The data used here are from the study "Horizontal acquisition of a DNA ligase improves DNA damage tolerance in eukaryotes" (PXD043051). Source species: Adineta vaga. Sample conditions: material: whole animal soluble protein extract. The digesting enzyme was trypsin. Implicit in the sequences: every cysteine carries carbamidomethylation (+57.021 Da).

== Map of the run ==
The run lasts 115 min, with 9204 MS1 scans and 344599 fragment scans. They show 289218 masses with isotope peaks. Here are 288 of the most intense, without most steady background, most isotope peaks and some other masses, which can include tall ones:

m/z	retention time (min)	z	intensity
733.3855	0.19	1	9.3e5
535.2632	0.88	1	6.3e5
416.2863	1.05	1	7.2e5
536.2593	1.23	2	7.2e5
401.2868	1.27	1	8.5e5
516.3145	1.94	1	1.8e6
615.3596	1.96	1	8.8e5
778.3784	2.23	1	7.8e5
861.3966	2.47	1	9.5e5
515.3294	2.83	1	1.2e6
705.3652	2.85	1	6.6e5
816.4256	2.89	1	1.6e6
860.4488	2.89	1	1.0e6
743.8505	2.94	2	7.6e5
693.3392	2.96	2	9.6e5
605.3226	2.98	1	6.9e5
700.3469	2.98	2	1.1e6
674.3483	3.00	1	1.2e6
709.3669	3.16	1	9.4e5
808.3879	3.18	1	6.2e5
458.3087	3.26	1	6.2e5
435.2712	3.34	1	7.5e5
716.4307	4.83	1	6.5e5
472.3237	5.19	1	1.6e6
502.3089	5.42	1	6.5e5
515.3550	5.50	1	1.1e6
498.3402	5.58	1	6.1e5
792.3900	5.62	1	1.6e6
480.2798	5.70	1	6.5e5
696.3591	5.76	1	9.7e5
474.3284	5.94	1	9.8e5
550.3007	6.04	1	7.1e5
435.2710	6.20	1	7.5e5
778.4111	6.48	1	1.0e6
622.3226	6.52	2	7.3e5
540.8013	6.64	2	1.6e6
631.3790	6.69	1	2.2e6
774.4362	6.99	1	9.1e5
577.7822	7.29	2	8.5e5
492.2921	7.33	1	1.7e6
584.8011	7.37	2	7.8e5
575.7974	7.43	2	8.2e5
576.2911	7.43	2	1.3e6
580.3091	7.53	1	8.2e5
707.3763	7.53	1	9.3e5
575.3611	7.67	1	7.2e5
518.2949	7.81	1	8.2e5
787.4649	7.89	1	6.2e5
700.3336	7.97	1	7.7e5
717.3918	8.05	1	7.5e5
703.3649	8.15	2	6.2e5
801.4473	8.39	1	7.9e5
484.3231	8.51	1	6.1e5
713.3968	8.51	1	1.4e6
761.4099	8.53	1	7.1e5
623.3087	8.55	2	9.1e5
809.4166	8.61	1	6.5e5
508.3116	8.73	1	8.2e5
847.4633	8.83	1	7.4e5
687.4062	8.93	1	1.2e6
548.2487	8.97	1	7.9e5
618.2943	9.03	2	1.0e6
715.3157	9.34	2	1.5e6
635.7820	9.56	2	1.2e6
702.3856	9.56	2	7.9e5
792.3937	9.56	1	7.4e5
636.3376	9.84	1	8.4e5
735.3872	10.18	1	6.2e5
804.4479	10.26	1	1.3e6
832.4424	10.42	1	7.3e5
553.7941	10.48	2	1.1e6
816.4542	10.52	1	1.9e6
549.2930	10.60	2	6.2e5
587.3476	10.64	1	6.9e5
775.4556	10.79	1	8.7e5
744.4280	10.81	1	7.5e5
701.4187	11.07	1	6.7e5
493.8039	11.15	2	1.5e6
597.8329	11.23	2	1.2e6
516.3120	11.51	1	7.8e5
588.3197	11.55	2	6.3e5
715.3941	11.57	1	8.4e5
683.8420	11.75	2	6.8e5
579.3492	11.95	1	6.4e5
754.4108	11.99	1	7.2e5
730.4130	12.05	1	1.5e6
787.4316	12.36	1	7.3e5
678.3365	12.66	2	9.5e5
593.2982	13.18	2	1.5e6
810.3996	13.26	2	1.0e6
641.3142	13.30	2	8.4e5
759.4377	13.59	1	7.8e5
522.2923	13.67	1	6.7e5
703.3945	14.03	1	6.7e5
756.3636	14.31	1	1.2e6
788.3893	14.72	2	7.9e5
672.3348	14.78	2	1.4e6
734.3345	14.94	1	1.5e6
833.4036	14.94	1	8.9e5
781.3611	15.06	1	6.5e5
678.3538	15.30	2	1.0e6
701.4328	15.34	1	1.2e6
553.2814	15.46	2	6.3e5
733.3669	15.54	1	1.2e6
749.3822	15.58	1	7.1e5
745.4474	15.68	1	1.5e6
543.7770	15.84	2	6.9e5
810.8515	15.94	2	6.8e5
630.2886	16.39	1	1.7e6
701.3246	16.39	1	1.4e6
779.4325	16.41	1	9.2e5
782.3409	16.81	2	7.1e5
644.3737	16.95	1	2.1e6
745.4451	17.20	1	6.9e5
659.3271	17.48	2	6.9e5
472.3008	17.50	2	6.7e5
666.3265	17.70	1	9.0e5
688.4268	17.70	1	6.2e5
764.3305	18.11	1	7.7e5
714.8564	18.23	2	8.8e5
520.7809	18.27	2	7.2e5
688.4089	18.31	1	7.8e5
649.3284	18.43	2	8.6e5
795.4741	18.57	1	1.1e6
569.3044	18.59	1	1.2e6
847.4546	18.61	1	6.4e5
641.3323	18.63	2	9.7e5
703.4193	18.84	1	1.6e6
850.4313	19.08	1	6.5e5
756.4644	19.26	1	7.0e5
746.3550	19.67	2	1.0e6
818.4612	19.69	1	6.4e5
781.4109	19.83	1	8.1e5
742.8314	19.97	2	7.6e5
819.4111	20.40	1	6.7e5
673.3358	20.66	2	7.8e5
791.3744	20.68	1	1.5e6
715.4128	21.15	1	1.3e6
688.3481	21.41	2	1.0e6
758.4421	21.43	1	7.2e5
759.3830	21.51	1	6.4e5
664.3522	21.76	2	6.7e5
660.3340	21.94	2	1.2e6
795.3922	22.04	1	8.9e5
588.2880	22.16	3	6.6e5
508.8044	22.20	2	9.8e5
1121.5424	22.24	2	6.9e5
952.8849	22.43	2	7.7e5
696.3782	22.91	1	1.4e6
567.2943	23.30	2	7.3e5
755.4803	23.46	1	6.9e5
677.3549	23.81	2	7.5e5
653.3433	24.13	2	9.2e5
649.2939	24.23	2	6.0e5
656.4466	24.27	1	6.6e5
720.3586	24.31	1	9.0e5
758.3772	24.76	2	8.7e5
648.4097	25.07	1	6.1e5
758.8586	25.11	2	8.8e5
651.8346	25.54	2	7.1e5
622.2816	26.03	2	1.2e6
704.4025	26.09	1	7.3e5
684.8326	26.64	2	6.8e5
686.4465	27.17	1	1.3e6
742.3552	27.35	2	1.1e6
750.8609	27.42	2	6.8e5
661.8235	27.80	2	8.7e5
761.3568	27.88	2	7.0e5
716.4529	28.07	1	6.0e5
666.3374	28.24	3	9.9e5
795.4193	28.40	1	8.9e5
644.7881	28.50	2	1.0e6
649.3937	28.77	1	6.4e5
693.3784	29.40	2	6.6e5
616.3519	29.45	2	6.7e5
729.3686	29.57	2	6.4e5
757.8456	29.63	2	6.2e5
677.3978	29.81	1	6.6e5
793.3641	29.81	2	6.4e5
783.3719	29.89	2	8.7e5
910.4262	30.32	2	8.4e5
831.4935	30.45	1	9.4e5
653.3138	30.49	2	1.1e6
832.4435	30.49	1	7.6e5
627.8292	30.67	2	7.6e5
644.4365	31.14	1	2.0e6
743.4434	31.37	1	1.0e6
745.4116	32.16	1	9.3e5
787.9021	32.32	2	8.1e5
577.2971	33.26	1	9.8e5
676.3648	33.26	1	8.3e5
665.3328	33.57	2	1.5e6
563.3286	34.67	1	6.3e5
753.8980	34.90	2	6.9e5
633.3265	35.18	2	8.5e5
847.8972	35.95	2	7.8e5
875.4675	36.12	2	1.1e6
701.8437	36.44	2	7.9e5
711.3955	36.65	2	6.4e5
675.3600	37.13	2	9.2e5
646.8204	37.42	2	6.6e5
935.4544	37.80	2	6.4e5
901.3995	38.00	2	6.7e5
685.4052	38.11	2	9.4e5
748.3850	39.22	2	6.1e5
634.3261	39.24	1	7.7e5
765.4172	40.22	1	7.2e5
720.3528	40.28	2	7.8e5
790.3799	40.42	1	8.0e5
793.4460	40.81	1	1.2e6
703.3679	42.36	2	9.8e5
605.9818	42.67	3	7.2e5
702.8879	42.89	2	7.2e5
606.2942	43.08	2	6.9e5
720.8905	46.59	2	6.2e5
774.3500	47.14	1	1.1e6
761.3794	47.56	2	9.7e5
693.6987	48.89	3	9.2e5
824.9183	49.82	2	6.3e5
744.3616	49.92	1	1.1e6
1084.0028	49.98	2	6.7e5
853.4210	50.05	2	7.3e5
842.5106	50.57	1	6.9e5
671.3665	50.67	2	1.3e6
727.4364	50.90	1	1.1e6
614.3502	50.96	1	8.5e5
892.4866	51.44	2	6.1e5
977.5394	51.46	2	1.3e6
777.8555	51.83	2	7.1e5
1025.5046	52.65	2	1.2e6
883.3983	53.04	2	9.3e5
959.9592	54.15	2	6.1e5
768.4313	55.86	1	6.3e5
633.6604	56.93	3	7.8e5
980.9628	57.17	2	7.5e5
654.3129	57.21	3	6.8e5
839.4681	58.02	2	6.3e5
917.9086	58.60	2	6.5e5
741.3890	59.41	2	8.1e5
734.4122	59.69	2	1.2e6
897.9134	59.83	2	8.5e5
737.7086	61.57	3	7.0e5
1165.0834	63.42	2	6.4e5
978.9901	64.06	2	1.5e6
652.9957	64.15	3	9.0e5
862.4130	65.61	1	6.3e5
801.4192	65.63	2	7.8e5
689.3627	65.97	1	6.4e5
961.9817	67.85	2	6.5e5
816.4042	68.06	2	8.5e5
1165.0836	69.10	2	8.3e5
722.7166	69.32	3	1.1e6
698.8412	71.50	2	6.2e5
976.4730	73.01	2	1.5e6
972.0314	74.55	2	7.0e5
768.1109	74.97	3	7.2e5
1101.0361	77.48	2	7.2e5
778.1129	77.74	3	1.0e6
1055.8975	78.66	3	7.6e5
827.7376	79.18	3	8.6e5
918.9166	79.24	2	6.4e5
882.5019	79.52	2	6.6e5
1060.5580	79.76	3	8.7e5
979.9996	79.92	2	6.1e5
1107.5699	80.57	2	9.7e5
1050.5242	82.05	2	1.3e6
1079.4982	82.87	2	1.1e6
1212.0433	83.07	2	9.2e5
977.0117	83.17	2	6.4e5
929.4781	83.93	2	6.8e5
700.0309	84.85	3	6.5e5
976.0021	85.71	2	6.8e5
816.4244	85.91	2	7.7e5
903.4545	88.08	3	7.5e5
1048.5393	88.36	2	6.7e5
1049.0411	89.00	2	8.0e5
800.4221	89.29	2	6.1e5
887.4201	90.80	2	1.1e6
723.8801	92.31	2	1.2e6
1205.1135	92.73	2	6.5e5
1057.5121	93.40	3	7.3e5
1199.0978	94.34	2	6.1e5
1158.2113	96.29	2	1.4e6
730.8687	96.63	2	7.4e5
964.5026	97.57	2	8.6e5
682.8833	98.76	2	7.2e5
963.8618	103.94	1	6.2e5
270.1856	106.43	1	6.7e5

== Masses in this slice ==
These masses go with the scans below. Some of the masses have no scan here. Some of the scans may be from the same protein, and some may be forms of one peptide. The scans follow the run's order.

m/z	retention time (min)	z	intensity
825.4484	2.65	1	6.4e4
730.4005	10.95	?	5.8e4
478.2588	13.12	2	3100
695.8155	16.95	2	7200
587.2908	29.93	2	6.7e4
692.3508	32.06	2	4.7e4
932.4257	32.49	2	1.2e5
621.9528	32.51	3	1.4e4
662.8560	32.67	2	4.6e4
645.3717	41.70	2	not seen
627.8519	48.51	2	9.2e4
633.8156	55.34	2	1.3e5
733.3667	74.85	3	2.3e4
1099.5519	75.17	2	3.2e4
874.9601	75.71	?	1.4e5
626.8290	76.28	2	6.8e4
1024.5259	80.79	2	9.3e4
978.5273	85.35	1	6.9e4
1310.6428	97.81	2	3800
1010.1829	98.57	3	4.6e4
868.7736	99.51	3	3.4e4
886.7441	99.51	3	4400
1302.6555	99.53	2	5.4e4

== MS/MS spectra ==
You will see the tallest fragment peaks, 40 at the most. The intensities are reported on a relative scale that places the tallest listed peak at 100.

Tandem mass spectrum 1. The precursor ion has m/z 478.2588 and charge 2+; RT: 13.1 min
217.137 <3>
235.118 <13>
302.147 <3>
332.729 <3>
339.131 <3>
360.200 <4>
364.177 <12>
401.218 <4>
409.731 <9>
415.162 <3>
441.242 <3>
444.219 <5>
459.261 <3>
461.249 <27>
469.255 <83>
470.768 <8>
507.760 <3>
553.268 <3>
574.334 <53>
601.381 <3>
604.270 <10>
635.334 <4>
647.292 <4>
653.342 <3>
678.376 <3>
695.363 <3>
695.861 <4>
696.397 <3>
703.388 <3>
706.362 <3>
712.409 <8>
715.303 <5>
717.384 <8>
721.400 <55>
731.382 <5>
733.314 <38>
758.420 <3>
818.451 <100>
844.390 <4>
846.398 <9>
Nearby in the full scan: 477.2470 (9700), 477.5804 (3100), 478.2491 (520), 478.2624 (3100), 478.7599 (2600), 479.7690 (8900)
Ion assignments:
- 360.20: y(4)
- 461.25: y(5) +T
- 574.33: y(6) +L
- 721.40: y(7) +F
- 818.45: y(8) +P
- 409.73: y(8)^2
- 235.12: b(2) +HP
- 653.34: b(6)
- 444.22: y(5)-NH3
- 703.39: y(7)-H2O
- 401.22: y(8)-NH3^2
- 364.18: b(3)-H2O
- 635.33: b(6)-H2O
- 706.36: b(7)-H2O
- 469.26: parent-H2O^2
- 459.26: internal PFLT
Sequence: HPFLTGAGR
Probability: 0.98
From: Isocitrate dehydrogenase [NAD] subunit, mitochondrial (EDS130_LOCUS2880, A0A813Q5T1, Adineta ricciae)

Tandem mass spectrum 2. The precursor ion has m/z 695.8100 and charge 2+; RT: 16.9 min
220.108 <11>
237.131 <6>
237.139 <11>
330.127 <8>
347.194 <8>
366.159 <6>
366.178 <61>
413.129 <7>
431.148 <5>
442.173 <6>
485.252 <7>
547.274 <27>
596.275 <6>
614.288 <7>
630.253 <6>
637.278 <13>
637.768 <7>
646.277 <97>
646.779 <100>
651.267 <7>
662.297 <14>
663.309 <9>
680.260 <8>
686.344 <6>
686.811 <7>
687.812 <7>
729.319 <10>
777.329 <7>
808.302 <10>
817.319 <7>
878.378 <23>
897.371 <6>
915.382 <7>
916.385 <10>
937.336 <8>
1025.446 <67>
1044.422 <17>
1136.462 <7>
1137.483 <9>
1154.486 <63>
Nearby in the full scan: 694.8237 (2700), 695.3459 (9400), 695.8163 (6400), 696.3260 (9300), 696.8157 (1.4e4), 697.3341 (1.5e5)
Ion assignments: no ion series assigned
Sequence: unassigned

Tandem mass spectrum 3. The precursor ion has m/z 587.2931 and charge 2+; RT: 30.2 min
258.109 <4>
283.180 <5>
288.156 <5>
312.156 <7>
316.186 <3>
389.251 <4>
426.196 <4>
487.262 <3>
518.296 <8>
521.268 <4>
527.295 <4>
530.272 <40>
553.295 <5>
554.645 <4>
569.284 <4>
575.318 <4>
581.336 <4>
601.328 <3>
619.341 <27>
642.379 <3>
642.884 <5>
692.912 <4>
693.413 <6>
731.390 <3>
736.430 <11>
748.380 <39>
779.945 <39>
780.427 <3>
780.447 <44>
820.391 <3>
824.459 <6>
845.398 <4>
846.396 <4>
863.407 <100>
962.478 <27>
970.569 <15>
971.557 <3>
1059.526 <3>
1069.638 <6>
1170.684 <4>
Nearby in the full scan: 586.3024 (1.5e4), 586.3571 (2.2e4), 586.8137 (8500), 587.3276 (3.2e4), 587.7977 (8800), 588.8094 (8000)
Ion assignments:
- 389.25: y(3) +LTR
- 518.30: y(4) +E
- 619.34: y(5) +T
- 748.38: y(6) +E
- 863.41: y(7) +D
- 962.48: y(8) +V
- 1059.53: y(9) +P
- 530.27: y(9)^2
- 426.20: b(5)
- 601.33: y(5)-H2O
- 845.40: y(7)-H2O
- 846.40: y(7)-NH3
- 521.27: y(9)-H2O^2
- 312.16: internal PVD
Sequence: GGPVDETELTR
Probability: 0.99
From: VWFA domain-containing protein (JYZ213_LOCUS15733, A0A814GGQ1, Adineta steineri)

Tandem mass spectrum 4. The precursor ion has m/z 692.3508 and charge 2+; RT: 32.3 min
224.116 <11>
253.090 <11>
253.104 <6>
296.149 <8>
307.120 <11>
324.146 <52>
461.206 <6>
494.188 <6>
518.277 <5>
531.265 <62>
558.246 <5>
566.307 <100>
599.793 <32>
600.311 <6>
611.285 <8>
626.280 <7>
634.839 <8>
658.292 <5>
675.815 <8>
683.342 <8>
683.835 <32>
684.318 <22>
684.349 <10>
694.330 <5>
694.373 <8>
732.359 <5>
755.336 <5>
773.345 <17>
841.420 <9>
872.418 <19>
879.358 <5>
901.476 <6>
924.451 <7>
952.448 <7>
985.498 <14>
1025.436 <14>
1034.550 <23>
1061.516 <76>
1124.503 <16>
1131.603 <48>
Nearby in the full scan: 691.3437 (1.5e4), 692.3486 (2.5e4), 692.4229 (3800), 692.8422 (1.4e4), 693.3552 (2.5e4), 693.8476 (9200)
Ion assignments:
- 1034.55: y(9)
- 1131.60: y(10) +P
- 566.31: y(10)^2
- 634.84: y(11)^2 +H
- 253.09: b(2) +DH
- 1025.44: b(9)
- 1124.50: b(10) +V
- 683.34: parent-H2O^2
- 683.84: parent-NH3^2
- 626.28: internal PPQDST
Sequence: DHPPQDSTFVIK
Probability: 0.90
From: VWFA domain-containing protein (JYZ213_LOCUS15733, A0A814GGQ1, Adineta steineri)

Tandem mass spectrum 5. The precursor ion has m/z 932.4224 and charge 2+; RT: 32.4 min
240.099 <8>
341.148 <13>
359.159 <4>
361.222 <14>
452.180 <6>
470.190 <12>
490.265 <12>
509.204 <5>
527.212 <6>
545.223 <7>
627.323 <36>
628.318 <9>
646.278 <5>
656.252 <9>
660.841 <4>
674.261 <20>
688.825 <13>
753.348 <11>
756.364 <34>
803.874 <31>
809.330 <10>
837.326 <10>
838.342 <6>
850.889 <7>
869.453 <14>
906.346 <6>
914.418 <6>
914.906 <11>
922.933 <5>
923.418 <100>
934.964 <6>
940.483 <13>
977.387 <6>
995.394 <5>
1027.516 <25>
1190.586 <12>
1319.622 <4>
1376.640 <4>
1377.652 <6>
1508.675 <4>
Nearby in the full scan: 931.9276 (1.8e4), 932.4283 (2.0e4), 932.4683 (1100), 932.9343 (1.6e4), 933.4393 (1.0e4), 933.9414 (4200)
Ion assignments:
- 361.22: y(3) +SVR
- 490.27: y(4) +E
- 627.32: y(5) +H
- 756.36: y(6) +E
- 869.45: y(7) +L
- 940.48: y(8) +A
- 1027.52: y(9) +S
- 1190.59: y(10) +Y
- 1319.62: y(11) +E
- 1376.64: y(12) +G
- 688.83: y(12)^2
- 753.35: y(13)^2 +E
- 803.87: y(14)^2 +T
- 359.16: b(3) +EQT
- 545.22: b(5) +EG
- 674.26: b(6) +E
- 837.33: b(7) +Y
- 995.39: b(9) +SA
- 240.10: b(2)-H2O
- 341.15: b(3)-H2O
- 470.19: b(4)-H2O
- 527.21: b(5)-H2O
- 656.25: b(6)-H2O
- 906.35: b(8)-H2O
- 977.39: b(9)-H2O
- 809.33: a(7)
- 923.42: parent-H2O^2
- 1377.65: y(12) iso1
Sequence: EQTEGEYSALEHESVR
Probability: 0.99
From: a variant or close relative of Isocitrate dehydrogenase [NAD] subunit, mitochondrial (EDS130_LOCUS2880, A0A813Q5T1, Adineta ricciae)

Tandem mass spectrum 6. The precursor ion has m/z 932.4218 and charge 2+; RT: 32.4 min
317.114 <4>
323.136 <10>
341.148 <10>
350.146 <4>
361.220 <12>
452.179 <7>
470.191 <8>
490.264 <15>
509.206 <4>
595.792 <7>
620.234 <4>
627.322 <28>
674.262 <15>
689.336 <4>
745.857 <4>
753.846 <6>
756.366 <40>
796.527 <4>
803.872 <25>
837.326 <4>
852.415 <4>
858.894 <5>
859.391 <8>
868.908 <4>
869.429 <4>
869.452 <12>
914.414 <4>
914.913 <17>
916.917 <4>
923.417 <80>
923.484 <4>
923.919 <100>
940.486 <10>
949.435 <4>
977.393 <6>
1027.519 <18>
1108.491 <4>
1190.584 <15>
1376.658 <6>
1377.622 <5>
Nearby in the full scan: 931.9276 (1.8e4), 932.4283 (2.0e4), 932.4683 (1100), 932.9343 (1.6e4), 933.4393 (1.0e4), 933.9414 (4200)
The same precursor as scan 5 and at about the same time. The peaks in common include that scan's y(5), y(6), y(7), y(8), y(9), y(10), y(12) and y(14)^2.
Ion assignments:
- 361.22: y(3) +SVR
- 490.26: y(4) +E
- 627.32: y(5) +H
- 756.37: y(6) +E
- 869.45: y(7) +L
- 940.49: y(8) +A
- 1027.52: y(9) +S
- 1190.58: y(10) +Y
- 595.79: y(10)^2
- 1376.66: y(12) +GE
- 803.87: y(14)^2 +TE
- 674.26: b(6)
- 837.33: b(7) +Y
- 1108.49: b(10) +SAL
- 852.42: y(7)-NH3
- 858.89: y(15)-H2O^2
- 859.39: y(15)-NH3^2
- 341.15: b(3)-H2O
- 470.19: b(4)-H2O
- 977.39: b(9)-H2O
- 923.42: parent-H2O^2
- 923.92: parent-NH3^2
Sequence: EQTEGEYSALEHESVR
Probability: 0.99
From: a variant or close relative of Isocitrate dehydrogenase [NAD] subunit, mitochondrial (EDS130_LOCUS2880, A0A813Q5T1, Adineta ricciae)

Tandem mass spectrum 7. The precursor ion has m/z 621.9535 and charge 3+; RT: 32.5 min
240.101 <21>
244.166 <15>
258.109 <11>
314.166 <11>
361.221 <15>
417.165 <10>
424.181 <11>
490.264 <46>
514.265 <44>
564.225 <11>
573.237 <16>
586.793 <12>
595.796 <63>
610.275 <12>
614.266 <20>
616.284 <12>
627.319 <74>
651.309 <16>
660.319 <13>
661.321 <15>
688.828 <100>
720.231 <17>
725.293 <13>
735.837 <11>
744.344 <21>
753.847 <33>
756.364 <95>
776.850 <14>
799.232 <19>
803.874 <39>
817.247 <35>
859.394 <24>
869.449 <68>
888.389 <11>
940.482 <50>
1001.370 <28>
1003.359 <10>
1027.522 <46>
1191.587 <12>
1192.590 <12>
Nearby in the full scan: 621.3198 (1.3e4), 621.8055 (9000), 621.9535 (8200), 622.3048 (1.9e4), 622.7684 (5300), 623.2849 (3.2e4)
Same neutral mass as scan 5, at another charge and at about the same time. Shared peaks include scan 5's y(4), y(5), y(6), y(7), y(8), y(9), y(12)^2 and y(14)^2.
Ion assignments:
- 361.22: y(3) +SVR
- 490.26: y(4) +E
- 627.32: y(5) +H
- 314.17: y(5)^2
- 756.36: y(6) +E
- 869.45: y(7) +L
- 940.48: y(8) +A
- 1027.52: y(9) +S
- 514.27: y(9)^2
- 595.80: y(10)^2 +Y
- 660.32: y(11)^2 +E
- 688.83: y(12)^2 +G
- 803.87: y(14)^2 +TE
- 258.11: b(2) +EQ
- 586.79: y(10)-H2O^2
- 651.31: y(11)-H2O^2
- 744.34: y(13)-H2O^2
- 859.39: y(15)-NH3^2
- 240.10: b(2)-H2O
- 616.28: parent-NH3^3
- 417.17: internal TEGE
Sequence: EQTEGEYSALEHESVR
Probability: 0.99
From: a variant or close relative of Isocitrate dehydrogenase [NAD] subunit, mitochondrial (EDS130_LOCUS2880, A0A813Q5T1, Adineta ricciae)

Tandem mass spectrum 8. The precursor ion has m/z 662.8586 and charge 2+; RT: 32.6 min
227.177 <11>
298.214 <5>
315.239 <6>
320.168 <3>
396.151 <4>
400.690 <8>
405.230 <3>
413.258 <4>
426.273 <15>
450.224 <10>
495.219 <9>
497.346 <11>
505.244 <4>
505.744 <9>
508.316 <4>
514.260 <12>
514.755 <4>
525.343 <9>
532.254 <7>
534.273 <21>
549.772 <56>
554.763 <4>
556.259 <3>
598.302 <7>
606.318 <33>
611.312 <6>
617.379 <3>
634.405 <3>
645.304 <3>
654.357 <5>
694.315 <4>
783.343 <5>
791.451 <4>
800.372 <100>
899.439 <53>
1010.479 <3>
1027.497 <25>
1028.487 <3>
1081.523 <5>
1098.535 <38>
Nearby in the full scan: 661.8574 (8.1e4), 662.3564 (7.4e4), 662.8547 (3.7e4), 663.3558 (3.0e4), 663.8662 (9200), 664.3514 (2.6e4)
Ion assignments:
- 405.23: y(3) +VMR
- 534.27: y(4) +E
- 800.37: y(6) +HE
- 400.69: y(6)^2
- 899.44: y(7) +V
- 450.22: y(7)^2
- 1027.50: y(8) +Q
- 514.26: y(8)^2
- 1098.54: y(9) +A
- 549.77: y(9)^2
- 606.32: y(10)^2 +L
- 227.18: b(2) +LL
- 298.21: b(3) +A
- 426.27: b(4) +Q
- 525.34: b(5) +V
- 791.45: b(7) +HE
- 645.30: y(5)-H2O
- 783.34: y(6)-NH3
- 1010.48: y(8)-NH3
- 505.24: y(8)-H2O^2
- 505.74: y(8)-NH3^2
- 1081.52: y(9)-NH3
- 508.32: b(5)-NH3
- 497.35: a(5)
- 654.36: parent-NH3^2
- 396.15: internal HEE
- 495.22: internal VHEE
Sequence: LLAQVHEEVMR
Probability: 0.99
From: VWFA domain-containing protein (JYZ213_LOCUS15733, A0A814GGQ1, Adineta steineri)

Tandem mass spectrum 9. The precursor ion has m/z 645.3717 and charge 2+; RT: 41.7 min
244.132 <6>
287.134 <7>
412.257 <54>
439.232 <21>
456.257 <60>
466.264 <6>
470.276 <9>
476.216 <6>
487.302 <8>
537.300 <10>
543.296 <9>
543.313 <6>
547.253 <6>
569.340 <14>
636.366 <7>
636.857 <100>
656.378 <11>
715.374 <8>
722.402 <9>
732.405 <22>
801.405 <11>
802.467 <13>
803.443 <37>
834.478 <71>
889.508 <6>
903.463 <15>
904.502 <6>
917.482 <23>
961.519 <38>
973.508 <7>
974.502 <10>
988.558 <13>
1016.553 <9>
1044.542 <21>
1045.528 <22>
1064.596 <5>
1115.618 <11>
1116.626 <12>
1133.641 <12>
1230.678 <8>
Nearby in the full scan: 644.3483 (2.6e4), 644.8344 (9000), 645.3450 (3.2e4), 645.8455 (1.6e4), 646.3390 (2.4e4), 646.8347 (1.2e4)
Ion assignments:
- 487.30: y(4)
- 834.48: y(7) +LYA
- 1133.64: y(10) +ALD
- 456.26: b(4)
- 569.34: b(5) +L
- 732.41: b(6) +Y
- 803.44: b(7) +A
- 917.48: b(8) +N
- 1016.55: b(9) +V
- 1115.62: b(10) +V
- 470.28: y(4)-NH3
- 439.23: b(4)-NH3
- 715.37: b(6)-NH3
- 988.56: a(9)
- 636.37: parent-H2O^2
- 636.86: parent-NH3^2
- 1116.63: b(10) iso1
Sequence: RALDLYANVVR
Probability: 0.99
From: Isocitrate dehydrogenase [NAD] subunit, mitochondrial (EDS130_LOCUS2880, A0A813Q5T1, Adineta ricciae)

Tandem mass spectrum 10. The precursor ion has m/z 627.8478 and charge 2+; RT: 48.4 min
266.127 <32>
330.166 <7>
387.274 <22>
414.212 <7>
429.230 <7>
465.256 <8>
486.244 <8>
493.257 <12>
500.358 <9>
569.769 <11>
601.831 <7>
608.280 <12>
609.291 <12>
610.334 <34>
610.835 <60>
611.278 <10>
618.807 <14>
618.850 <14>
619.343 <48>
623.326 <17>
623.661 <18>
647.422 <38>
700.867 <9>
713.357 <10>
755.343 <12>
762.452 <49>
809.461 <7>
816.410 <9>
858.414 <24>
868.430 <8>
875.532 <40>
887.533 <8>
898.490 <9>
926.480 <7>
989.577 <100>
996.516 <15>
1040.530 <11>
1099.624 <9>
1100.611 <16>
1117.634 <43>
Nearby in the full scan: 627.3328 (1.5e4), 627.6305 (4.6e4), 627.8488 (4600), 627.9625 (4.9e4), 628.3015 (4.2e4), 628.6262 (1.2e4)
Ion assignments:
- 387.27: y(3) +VIR
- 500.36: y(4) +I
- 647.42: y(5) +F
- 762.45: y(6) +D
- 875.53: y(7) +I
- 989.58: y(8) +N
- 1117.63: y(9) +Q
- 266.13: b(2) +HQ
- 493.26: b(4) +NI
- 608.28: b(5) +D
- 755.34: b(6) +F
- 868.43: b(7) +I
- 1099.62: y(9)-H2O
- 1100.61: y(9)-NH3
- 465.26: a(4)
- 618.85: parent-H2O^2
- 619.34: parent-NH3^2
Sequence: HQNIDFIVIR
Probability: 0.99
From: Isocitrate dehydrogenase [NAD] subunit, mitochondrial (EDS130_LOCUS2880, A0A813Q5T1, Adineta ricciae)

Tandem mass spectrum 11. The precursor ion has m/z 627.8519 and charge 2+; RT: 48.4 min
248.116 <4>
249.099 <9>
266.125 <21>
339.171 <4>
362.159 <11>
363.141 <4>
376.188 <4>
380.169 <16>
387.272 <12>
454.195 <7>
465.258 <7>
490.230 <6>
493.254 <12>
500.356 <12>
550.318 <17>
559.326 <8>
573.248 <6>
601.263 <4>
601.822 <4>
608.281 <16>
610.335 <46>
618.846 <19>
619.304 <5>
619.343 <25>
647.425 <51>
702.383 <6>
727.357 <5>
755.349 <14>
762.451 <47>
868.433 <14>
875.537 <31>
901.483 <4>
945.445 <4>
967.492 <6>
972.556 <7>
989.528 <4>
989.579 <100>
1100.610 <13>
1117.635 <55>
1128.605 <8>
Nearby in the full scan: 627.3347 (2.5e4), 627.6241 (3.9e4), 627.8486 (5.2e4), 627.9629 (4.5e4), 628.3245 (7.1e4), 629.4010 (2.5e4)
The same precursor as scan 10 and at about the same time. Recurring here: that scan's b(7), y(3), y(4), y(5), y(6), y(7), y(8) and y(9).
Ion assignments:
- 387.27: y(3) +VIR
- 500.36: y(4) +I
- 647.43: y(5) +F
- 762.45: y(6) +D
- 875.54: y(7) +I
- 989.58: y(8) +N
- 1117.64: y(9) +Q
- 559.33: y(9)^2
- 266.13: b(2) +HQ
- 380.17: b(3) +N
- 493.25: b(4) +I
- 608.28: b(5) +D
- 755.35: b(6) +F
- 868.43: b(7) +I
- 972.56: y(8)-NH3
- 1100.61: y(9)-NH3
- 550.32: y(9)-H2O^2
- 248.12: b(2)-H2O
- 249.10: b(2)-NH3
- 362.16: b(3)-H2O
- 363.14: b(3)-NH3
- 465.26: a(4)
- 727.36: a(6)
- 618.85: parent-H2O^2
- 619.34: parent-NH3^2
- 376.19: internal IDF
- 490.23: internal NIDF
Sequence: HQNIDFIVIR
Probability: 0.99
From: Isocitrate dehydrogenase [NAD] subunit, mitochondrial (EDS130_LOCUS2880, A0A813Q5T1, Adineta ricciae)

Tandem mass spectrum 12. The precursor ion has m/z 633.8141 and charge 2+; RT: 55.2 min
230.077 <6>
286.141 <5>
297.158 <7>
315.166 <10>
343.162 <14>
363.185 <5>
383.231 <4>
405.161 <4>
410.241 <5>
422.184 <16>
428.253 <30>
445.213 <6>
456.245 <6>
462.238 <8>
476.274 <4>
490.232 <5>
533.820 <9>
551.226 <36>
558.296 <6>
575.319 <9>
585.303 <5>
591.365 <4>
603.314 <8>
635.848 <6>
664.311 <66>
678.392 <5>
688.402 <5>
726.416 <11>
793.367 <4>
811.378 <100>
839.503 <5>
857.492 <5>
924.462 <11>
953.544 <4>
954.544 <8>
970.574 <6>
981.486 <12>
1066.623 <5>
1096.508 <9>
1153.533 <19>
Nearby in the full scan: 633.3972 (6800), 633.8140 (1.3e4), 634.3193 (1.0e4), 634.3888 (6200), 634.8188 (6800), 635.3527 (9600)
Ion assignments:
- 422.18: y(3) +SCR
- 551.23: y(4) +E
- 664.31: y(5) +L
- 811.38: y(6) +F
- 924.46: y(7) +L
- 981.49: y(8) +G
- 1096.51: y(9) +D
- 1153.53: y(10) +G
- 286.14: b(3) +LGD
- 343.16: b(4) +G
- 456.25: b(5) +L
- 603.31: b(6) +F
- 793.37: y(6)-H2O
- 585.30: b(6)-H2O
- 315.17: a(4)
- 428.25: a(5)
- 575.32: a(6)
- 230.08: internal GDG
Sequence: LGDGLFLESCR
Probability: 0.99
From: Isocitrate dehydrogenase [NAD] subunit, mitochondrial (EDS130_LOCUS2880, A0A813Q5T1, Adineta ricciae)

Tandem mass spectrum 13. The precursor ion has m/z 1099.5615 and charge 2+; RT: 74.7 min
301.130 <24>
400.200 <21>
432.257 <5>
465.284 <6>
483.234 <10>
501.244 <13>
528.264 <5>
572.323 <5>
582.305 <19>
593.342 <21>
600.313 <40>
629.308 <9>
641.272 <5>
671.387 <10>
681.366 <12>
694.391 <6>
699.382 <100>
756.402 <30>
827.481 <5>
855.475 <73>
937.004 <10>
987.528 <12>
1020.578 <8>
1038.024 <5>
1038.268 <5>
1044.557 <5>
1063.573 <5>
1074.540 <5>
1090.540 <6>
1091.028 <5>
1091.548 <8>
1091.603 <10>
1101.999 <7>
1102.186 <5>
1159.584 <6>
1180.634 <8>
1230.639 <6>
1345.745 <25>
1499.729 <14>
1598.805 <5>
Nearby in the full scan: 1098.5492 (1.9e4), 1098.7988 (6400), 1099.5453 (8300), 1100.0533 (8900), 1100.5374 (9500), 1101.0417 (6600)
Ion assignments:
- 1074.54: y(9)
- 1230.64: y(11) +GV
- 1499.73: y(14) +PGD
- 1598.81: y(15) +V
- 301.13: b(2) +YH
- 400.20: b(3) +V
- 501.24: b(4) +T
- 600.31: b(5) +V
- 699.38: b(6) +V
- 483.23: b(4)-H2O
- 582.31: b(5)-H2O
- 681.37: b(6)-H2O
- 572.32: a(5)
- 671.39: a(6)
- 1090.54: parent-H2O^2
Sequence: YHVTVVPGDGVGPELMLCVR
Probability: 0.90
From: Isocitrate dehydrogenase [NAD] subunit, mitochondrial (EDS130_LOCUS2880, A0A813Q5T1, Adineta ricciae)

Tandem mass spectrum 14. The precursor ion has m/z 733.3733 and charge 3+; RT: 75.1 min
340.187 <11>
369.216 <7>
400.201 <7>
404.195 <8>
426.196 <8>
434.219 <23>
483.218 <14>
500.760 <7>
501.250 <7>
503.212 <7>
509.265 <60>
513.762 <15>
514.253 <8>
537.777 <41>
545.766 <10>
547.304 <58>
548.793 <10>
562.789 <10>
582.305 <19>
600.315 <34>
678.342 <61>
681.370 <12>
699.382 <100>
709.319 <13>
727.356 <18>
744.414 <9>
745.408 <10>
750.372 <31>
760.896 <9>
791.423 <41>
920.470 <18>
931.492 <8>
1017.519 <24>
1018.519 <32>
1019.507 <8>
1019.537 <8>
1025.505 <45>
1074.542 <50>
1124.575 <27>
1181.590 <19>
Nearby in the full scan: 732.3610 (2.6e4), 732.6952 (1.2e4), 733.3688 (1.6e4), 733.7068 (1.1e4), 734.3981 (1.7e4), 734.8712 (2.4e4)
The same neutral mass as scan 13, in a different charge state and at about the same time. Recurring here: scan 13's b(3), b(4), b(5), b(6) and y(9).
Ion assignments:
- 434.22: y(3) +CVR
- 547.30: y(4) +L
- 678.34: y(5) +M
- 791.42: y(6) +L
- 920.47: y(7) +E
- 1017.52: y(8) +P
- 509.27: y(8)^2
- 1074.54: y(9) +G
- 537.78: y(9)^2
- 750.37: y(14)^2
- 400.20: b(3) +YHV
- 501.25: b(4) +T
- 600.32: b(5) +V
- 699.38: b(6) +V
- 1025.51: b(10)
- 1124.58: b(11) +V
- 562.79: b(11)^2
- 1181.59: b(12) +G
- 760.90: b(15)^2 +PEL
- 582.31: b(5)-H2O
- 681.37: b(6)-H2O
- 340.19: internal PEL
- 426.20: internal PGDGV
- 483.22: internal PGDGVG
Sequence: YHVTVVPGDGVGPELMLCVR
Probability: 0.99
From: Isocitrate dehydrogenase [NAD] subunit, mitochondrial (EDS130_LOCUS2880, A0A813Q5T1, Adineta ricciae)

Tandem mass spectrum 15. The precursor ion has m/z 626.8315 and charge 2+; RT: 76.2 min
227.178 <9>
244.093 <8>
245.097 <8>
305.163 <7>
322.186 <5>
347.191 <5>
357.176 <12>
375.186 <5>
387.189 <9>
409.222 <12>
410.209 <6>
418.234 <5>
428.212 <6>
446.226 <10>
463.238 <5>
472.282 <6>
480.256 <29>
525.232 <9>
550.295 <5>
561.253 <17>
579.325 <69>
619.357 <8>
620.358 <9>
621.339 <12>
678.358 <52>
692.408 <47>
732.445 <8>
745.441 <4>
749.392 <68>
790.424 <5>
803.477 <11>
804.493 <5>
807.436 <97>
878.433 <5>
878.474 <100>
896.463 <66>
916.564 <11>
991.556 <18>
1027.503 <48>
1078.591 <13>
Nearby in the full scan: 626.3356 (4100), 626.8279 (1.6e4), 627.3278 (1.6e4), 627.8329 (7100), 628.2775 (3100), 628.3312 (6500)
Ion assignments:
- 480.26: y(4)
- 579.33: y(5) +V
- 692.41: y(6) +I
- 807.44: y(7) +D
- 878.47: y(8) +A
- 991.56: y(9) +L
- 1078.59: y(10) +S
- 375.19: b(4)
- 446.23: b(5) +A
- 561.25: b(6) +D
- 790.42: y(7)-NH3
- 244.09: b(3)-H2O
- 357.18: b(4)-H2O
- 428.21: b(5)-H2O
- 418.23: a(5)
- 387.19: internal SLAD
Sequence: SSSLADIVAS[Formyl]FK
Probability: 0.85
From: Isocitrate dehydrogenase [NAD] subunit, mitochondrial (EDS130_LOCUS2880, A0A813Q5T1, Adineta ricciae)

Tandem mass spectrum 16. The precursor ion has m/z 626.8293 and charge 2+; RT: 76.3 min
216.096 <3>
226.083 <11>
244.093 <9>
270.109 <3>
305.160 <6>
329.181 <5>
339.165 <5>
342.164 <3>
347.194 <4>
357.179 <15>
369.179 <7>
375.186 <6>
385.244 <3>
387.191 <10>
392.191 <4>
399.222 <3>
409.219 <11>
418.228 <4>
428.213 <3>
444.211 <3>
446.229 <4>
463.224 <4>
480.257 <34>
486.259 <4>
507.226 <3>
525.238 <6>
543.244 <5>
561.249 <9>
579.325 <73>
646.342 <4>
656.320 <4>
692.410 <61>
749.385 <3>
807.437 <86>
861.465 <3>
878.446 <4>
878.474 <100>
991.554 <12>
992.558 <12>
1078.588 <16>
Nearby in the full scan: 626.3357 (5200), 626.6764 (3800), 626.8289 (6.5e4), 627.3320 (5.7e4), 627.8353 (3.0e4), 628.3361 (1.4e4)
Same precursor as scan 15 and at about the same time. The peaks in common include scan 15's b(6), y(4), y(5), y(6), y(7), y(8), y(9) and y(10).
Ion assignments:
- 409.22: y(3) +S[Formyl]FK
- 480.26: y(4) +A
- 579.33: y(5) +V
- 692.41: y(6) +I
- 807.44: y(7) +D
- 878.47: y(8) +A
- 991.55: y(9) +L
- 1078.59: y(10) +S
- 375.19: b(4)
- 446.23: b(5) +A
- 561.25: b(6) +D
- 392.19: y(3)-NH3
- 463.22: y(4)-NH3
- 244.09: b(3)-H2O
- 357.18: b(4)-H2O
- 428.21: b(5)-H2O
- 543.24: b(6)-H2O
- 656.32: b(7)-H2O
- 347.19: a(4)
- 387.19: internal SLAD
- 992.56: y(9) iso1
Sequence: SSSLADIVAS[Formyl]FK
Probability: 0.90
From: Isocitrate dehydrogenase [NAD] subunit, mitochondrial (EDS130_LOCUS2880, A0A813Q5T1, Adineta ricciae)

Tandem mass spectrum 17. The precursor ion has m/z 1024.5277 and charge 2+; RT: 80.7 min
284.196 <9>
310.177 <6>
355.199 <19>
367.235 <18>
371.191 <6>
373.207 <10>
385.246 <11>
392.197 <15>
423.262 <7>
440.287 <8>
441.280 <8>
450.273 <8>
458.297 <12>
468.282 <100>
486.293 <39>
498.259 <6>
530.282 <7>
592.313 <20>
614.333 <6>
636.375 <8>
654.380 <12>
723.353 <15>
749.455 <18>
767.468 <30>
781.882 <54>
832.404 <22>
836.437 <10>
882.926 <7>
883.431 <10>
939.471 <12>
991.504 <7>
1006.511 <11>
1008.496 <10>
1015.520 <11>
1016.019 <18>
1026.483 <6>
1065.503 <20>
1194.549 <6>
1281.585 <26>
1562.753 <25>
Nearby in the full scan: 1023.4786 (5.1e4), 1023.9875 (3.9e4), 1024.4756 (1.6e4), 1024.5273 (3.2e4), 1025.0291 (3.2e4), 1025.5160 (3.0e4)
Ion assignments:
- 392.20: y(3) +NMK
- 592.31: y(5) +SL
- 723.35: y(6) +M
- 836.44: y(7) +L
- 1008.50: y(9) +GD
- 1065.50: y(10) +G
- 1194.55: y(11) +E
- 1281.59: y(12) +S
- 1562.75: y(15) +PAI
- 781.88: y(15)^2
- 832.40: y(16)^2 +T
- 882.93: y(17)^2 +T
- 939.47: y(18)^2 +L
- 284.20: b(3) +GIL
- 385.25: b(4) +T
- 486.29: b(5) +T
- 654.38: b(7) +PA
- 767.47: b(8) +I
- 367.24: b(4)-H2O
- 468.28: b(5)-H2O
- 636.38: b(7)-H2O
- 749.46: b(8)-H2O
- 458.30: a(5)
- 1015.52: parent-H2O^2
- 1016.02: parent-NH3^2
- 371.19: internal TTPA
- 498.26: internal PAISE
- 883.43: y(17)^2 iso1
Sequence: GILTTPAISEGGDLMSLNMK
Probability: 0.99
From: Isocitrate dehydrogenase [NAD] subunit, mitochondrial (EDS130_LOCUS2880, A0A813Q5T1, Adineta ricciae)

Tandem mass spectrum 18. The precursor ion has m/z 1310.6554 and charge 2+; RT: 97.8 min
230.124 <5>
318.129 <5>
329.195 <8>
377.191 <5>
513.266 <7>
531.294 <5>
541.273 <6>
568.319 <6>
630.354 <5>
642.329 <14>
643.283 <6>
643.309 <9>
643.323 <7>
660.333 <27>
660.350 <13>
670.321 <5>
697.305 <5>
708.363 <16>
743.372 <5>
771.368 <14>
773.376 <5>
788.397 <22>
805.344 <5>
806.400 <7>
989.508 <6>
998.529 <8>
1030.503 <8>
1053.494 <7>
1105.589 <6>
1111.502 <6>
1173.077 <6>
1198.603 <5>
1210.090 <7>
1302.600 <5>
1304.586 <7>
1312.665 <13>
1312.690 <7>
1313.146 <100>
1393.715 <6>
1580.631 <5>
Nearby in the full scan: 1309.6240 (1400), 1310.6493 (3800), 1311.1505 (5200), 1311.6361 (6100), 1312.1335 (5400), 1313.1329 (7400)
Ion assignments:
- 329.20: y(3) +PGR
- 989.51: y(9)
- 1030.50: y(19)^2
- 660.33: b(6)
- 788.40: b(8) +GA
- 998.53: b(10) +PI
- 642.33: b(6)-H2O
- 643.31: b(6)-NH3
- 771.37: b(8)-NH3
Sequence: EVFNAVGAPIEFDELLASELM[Oxidation]PGR
Probability: 0.90
From: Isocitrate dehydrogenase [NAD] subunit, mitochondrial (EDS130_LOCUS2880, A0A813Q5T1, Adineta ricciae)

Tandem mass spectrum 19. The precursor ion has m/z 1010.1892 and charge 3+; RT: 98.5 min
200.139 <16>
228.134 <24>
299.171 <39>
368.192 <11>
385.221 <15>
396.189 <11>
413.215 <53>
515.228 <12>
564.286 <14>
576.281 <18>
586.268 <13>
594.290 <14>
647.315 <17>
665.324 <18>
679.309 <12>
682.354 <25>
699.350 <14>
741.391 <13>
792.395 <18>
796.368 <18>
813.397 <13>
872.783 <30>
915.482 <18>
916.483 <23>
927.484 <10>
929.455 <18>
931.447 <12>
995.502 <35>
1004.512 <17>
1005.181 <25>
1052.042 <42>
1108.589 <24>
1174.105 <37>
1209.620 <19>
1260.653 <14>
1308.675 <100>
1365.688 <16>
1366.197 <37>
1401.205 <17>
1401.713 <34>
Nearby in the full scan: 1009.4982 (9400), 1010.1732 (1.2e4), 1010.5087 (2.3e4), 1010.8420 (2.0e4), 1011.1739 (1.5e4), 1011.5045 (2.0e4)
Ion assignments: no ion series assigned
Sequence: none found

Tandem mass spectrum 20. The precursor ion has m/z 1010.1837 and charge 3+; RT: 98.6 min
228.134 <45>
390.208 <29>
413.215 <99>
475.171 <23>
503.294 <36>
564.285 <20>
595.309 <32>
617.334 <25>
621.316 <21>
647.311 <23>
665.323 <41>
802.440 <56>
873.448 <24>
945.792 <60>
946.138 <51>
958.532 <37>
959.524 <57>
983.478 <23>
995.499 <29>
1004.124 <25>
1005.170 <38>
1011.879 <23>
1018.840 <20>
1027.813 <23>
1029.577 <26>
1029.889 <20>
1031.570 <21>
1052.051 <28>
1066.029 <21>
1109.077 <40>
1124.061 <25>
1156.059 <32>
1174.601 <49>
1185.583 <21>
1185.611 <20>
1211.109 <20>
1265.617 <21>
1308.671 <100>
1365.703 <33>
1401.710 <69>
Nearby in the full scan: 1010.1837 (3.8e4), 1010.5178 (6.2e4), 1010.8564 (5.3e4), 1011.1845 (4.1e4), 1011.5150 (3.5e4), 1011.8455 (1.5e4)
Ion assignments: no ion series assigned
Sequence: unknown

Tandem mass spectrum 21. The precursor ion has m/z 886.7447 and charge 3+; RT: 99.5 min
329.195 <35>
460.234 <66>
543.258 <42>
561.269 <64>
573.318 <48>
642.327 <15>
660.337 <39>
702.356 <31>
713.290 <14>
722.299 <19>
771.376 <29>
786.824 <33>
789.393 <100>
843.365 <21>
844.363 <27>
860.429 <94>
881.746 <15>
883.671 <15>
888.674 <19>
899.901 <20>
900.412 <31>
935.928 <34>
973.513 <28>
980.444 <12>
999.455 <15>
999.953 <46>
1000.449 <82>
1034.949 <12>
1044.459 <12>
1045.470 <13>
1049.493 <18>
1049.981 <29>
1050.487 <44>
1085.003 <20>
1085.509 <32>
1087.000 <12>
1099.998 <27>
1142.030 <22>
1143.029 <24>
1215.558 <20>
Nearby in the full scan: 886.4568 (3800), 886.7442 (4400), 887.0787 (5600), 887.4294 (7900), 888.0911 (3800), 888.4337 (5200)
Ion assignments:
- 329.20: y(3) +PGR
- 460.23: y(4) +M
- 573.32: y(5) +L
- 702.36: y(6) +E
- 789.39: y(7) +S
- 860.43: y(8) +A
- 973.51: y(9) +L
- 935.93: y(16)^2
- 999.95: y(18)^2 +GA
- 1049.49: y(19)^2 +V
- 1085.00: y(20)^2 +A
- 1142.03: y(21)^2 +N
- 1215.56: y(22)^2 +F
- 561.27: b(5)
- 660.34: b(6) +V
- 543.26: b(5)-H2O
- 642.33: b(6)-H2O
- 771.38: b(8)-NH3
- 1000.45: y(18)^2 iso1
- 1085.51: y(20)^2 iso1
Sequence: EVFNAVGAP[Oxidation]IEFDELLASELMPGR with a calcium ion in place of two protons (+37.947 Da); the site is not settled
Probability: 0.40
From: Isocitrate dehydrogenase [NAD] subunit, mitochondrial (EDS130_LOCUS2880, A0A813Q5T1, Adineta ricciae), if the peptide is right

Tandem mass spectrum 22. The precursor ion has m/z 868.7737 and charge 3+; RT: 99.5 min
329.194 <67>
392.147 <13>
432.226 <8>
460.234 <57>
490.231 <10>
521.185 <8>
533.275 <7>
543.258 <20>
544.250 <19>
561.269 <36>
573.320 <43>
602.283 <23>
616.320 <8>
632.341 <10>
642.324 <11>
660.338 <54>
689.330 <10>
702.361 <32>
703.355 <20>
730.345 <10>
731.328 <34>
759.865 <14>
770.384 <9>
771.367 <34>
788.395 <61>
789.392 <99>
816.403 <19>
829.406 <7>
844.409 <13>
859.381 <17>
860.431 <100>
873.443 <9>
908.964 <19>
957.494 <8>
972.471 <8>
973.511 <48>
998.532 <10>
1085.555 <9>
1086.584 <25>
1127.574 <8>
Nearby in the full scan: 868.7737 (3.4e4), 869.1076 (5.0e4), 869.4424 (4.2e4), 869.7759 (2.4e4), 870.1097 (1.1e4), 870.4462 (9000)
Relative to scan 18, the neutral mass is about 16.00 Da lighter. Shared peaks include scan 18's b(6), b(8), b(10) and y(3). Shifted by that mass: that scan's y(9) to 973.51.
Ion assignments:
- 329.19: y(3) +PGR
- 460.23: y(4) +M
- 573.32: y(5) +L
- 702.36: y(6) +E
- 789.39: y(7) +S
- 860.43: y(8) +A
- 973.51: y(9) +L
- 908.96: y(16)^2
- 490.23: b(4)
- 561.27: b(5) +A
- 660.34: b(6) +V
- 788.40: b(8) +GA
- 998.53: b(10) +PI
- 1127.57: b(11) +E
- 543.26: b(5)-H2O
- 642.32: b(6)-H2O
- 770.38: b(8)-H2O
- 771.37: b(8)-NH3
- 533.28: a(5)
- 632.34: a(6)
- 392.15: internal EFD
- 432.23: internal VFNA
- 521.19: internal EFDE
- 602.28: internal PIEFD
- 731.33: internal PIEFDE
Sequence: EVFNAVGAPIEFDELLASELMPGR
Probability: 0.99
From: Isocitrate dehydrogenase [NAD] subunit, mitochondrial (EDS130_LOCUS2880, A0A813Q5T1, Adineta ricciae)

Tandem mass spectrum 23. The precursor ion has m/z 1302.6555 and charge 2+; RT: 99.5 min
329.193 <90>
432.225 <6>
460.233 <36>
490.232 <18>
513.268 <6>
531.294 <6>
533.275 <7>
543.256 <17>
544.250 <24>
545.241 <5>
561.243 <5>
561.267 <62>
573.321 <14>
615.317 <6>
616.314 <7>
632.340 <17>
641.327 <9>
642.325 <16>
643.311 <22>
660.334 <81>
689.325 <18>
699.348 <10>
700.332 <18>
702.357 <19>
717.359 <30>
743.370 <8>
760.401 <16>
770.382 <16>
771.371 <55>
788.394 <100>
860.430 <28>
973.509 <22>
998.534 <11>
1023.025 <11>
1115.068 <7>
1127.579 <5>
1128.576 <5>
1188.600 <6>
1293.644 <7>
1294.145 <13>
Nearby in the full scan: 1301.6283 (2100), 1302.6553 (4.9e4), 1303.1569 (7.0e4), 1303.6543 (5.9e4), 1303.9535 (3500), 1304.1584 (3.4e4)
Same neutral mass as scan 22, at another charge and at about the same time. Shared peaks include scan 22's b(10), b(11), y(3), y(4), y(5), y(6), y(8) and y(9).
Ion assignments:
- 329.19: y(3) +PGR
- 460.23: y(4) +M
- 573.32: y(5) +L
- 702.36: y(6) +E
- 860.43: y(8) +AS
- 973.51: y(9) +L
- 1115.07: y(21)^2
- 1188.60: y(22)^2 +F
- 490.23: b(4)
- 561.27: b(5) +A
- 660.33: b(6) +V
- 717.36: b(7) +G
- 788.39: b(8) +A
- 998.53: b(10) +PI
- 1127.58: b(11) +E
- 543.26: b(5)-H2O
- 544.25: b(5)-NH3
- 642.33: b(6)-H2O
- 643.31: b(6)-NH3
- 699.35: b(7)-H2O
- 700.33: b(7)-NH3
- 770.38: b(8)-H2O
- 771.37: b(8)-NH3
- 533.28: a(5)
- 632.34: a(6)
- 760.40: a(8)
- 1293.64: parent-H2O^2
- 1294.15: parent-NH3^2
- 432.23: internal VFNA
- 1128.58: b(11) iso1
Sequence: EVFNAVGAPIEFDELLASELMPGR
Probability: 0.99
From: Isocitrate dehydrogenase [NAD] subunit, mitochondrial (EDS130_LOCUS2880, A0A813Q5T1, Adineta ricciae)

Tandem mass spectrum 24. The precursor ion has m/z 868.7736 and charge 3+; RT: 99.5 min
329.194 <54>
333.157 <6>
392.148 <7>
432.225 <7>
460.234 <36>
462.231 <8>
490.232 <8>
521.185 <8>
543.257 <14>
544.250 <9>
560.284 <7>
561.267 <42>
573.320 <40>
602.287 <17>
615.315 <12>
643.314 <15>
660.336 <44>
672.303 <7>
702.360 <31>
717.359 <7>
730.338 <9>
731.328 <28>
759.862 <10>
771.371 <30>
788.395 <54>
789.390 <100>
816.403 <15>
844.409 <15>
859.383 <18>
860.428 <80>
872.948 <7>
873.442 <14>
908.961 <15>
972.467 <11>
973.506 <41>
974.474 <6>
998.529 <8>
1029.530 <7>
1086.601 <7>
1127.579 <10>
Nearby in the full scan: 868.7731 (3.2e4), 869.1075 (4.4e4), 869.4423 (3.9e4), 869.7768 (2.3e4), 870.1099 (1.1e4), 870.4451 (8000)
Same precursor as scan 22 and at about the same time. Recurring here: that scan's y(3), y(4), y(5), y(6), y(7), y(8), y(9) and y(16)^2.
Ion assignments:
- 329.19: y(3) +PGR
- 460.23: y(4) +M
- 573.32: y(5) +L
- 702.36: y(6) +E
- 789.39: y(7) +S
- 860.43: y(8) +A
- 973.51: y(9) +L
- 1086.60: y(10) +L
- 908.96: y(16)^2
- 490.23: b(4)
- 561.27: b(5) +A
- 660.34: b(6) +V
- 717.36: b(7) +G
- 788.40: b(8) +A
- 998.53: b(10) +PI
- 1127.58: b(11) +E
- 543.26: b(5)-H2O
- 643.31: b(6)-NH3
- 771.37: b(8)-NH3
- 333.16: internal FNA
- 392.15: internal EFD
- 432.23: internal VFNA
- 521.19: internal EFDE
- 602.29: internal PIEFD
- 731.33: internal PIEFDE
Sequence: EVFNAVGAPIEFDELLASELMPGR
Probability: 0.99
From: Isocitrate dehydrogenase [NAD] subunit, mitochondrial (EDS130_LOCUS2880, A0A813Q5T1, Adineta ricciae)

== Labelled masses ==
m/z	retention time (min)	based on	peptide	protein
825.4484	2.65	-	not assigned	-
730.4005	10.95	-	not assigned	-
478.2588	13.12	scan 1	HPFLTGAGR	Isocitrate dehydrogenase [NAD] subunit, mitochondrial (A0A813Q5T1)
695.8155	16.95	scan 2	not assigned	-
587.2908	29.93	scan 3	GGPVDETELTR	VWFA domain-containing protein (A0A814GGQ1)
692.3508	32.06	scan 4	DHPPQDSTFVIK	VWFA domain-containing protein (A0A814GGQ1)
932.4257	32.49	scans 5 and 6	EQTEGEYSALEHESVR	a variant or close relative of Isocitrate dehydrogenase [NAD] subunit, mitochondrial (A0A813Q5T1)
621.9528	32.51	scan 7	EQTEGEYSALEHESVR	a variant or close relative of Isocitrate dehydrogenase [NAD] subunit, mitochondrial (A0A813Q5T1)
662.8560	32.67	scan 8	LLAQVHEEVMR	VWFA domain-containing protein (A0A814GGQ1)
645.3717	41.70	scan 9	RALDLYANVVR	Isocitrate dehydrogenase [NAD] subunit, mitochondrial (A0A813Q5T1)
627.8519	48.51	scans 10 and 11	HQNIDFIVIR	Isocitrate dehydrogenase [NAD] subunit, mitochondrial (A0A813Q5T1)
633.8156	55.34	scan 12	LGDGLFLESCR	Isocitrate dehydrogenase [NAD] subunit, mitochondrial (A0A813Q5T1)
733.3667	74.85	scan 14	YHVTVVPGDGVGPELMLCVR	Isocitrate dehydrogenase [NAD] subunit, mitochondrial (A0A813Q5T1)
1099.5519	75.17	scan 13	YHVTVVPGDGVGPELMLCVR	Isocitrate dehydrogenase [NAD] subunit, mitochondrial (A0A813Q5T1)
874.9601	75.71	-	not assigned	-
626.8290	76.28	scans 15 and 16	SSSLADIVAS[Formyl]FK	Isocitrate dehydrogenase [NAD] subunit, mitochondrial (A0A813Q5T1)
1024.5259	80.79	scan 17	GILTTPAISEGGDLMSLNMK	Isocitrate dehydrogenase [NAD] subunit, mitochondrial (A0A813Q5T1)
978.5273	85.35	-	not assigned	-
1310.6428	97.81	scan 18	EVFNAVGAPIEFDELLASELM[Oxidation]PGR	Isocitrate dehydrogenase [NAD] subunit, mitochondrial (A0A813Q5T1)
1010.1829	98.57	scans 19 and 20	not assigned	-
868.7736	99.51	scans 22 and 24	EVFNAVGAPIEFDELLASELMPGR	Isocitrate dehydrogenase [NAD] subunit, mitochondrial (A0A813Q5T1)
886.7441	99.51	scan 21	EVFNAVGAP[Oxidation]IEFDELLASELMPGR with a calcium ion in place of two protons (+37.947 Da) (unlocalised) (only a guess)	Isocitrate dehydrogenase [NAD] subunit, mitochondrial (A0A813Q5T1), if the peptide is right
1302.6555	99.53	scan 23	EVFNAVGAPIEFDELLASELMPGR	Isocitrate dehydrogenase [NAD] subunit, mitochondrial (A0A813Q5T1)

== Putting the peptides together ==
- Scans 1, 5, 6, 7, 9, 10, 11, 12, 13, 14, 15, 16, 17, 18, 22, 23 and 24: 9 peptides of Isocitrate dehydrogenase [NAD] subunit, mitochondrial (EDS130_LOCUS2880, A0A813Q5T1, Adineta ricciae) or of its close relatives. Scan 21 may belong here too.
- Scans 3, 4 and 8: 3 peptides of VWFA domain-containing protein (JYZ213_LOCUS15733, A0A814GGQ1, Adineta steineri). These scans cover residues 68-79, 225-235 and 241-251 of its 493 residues.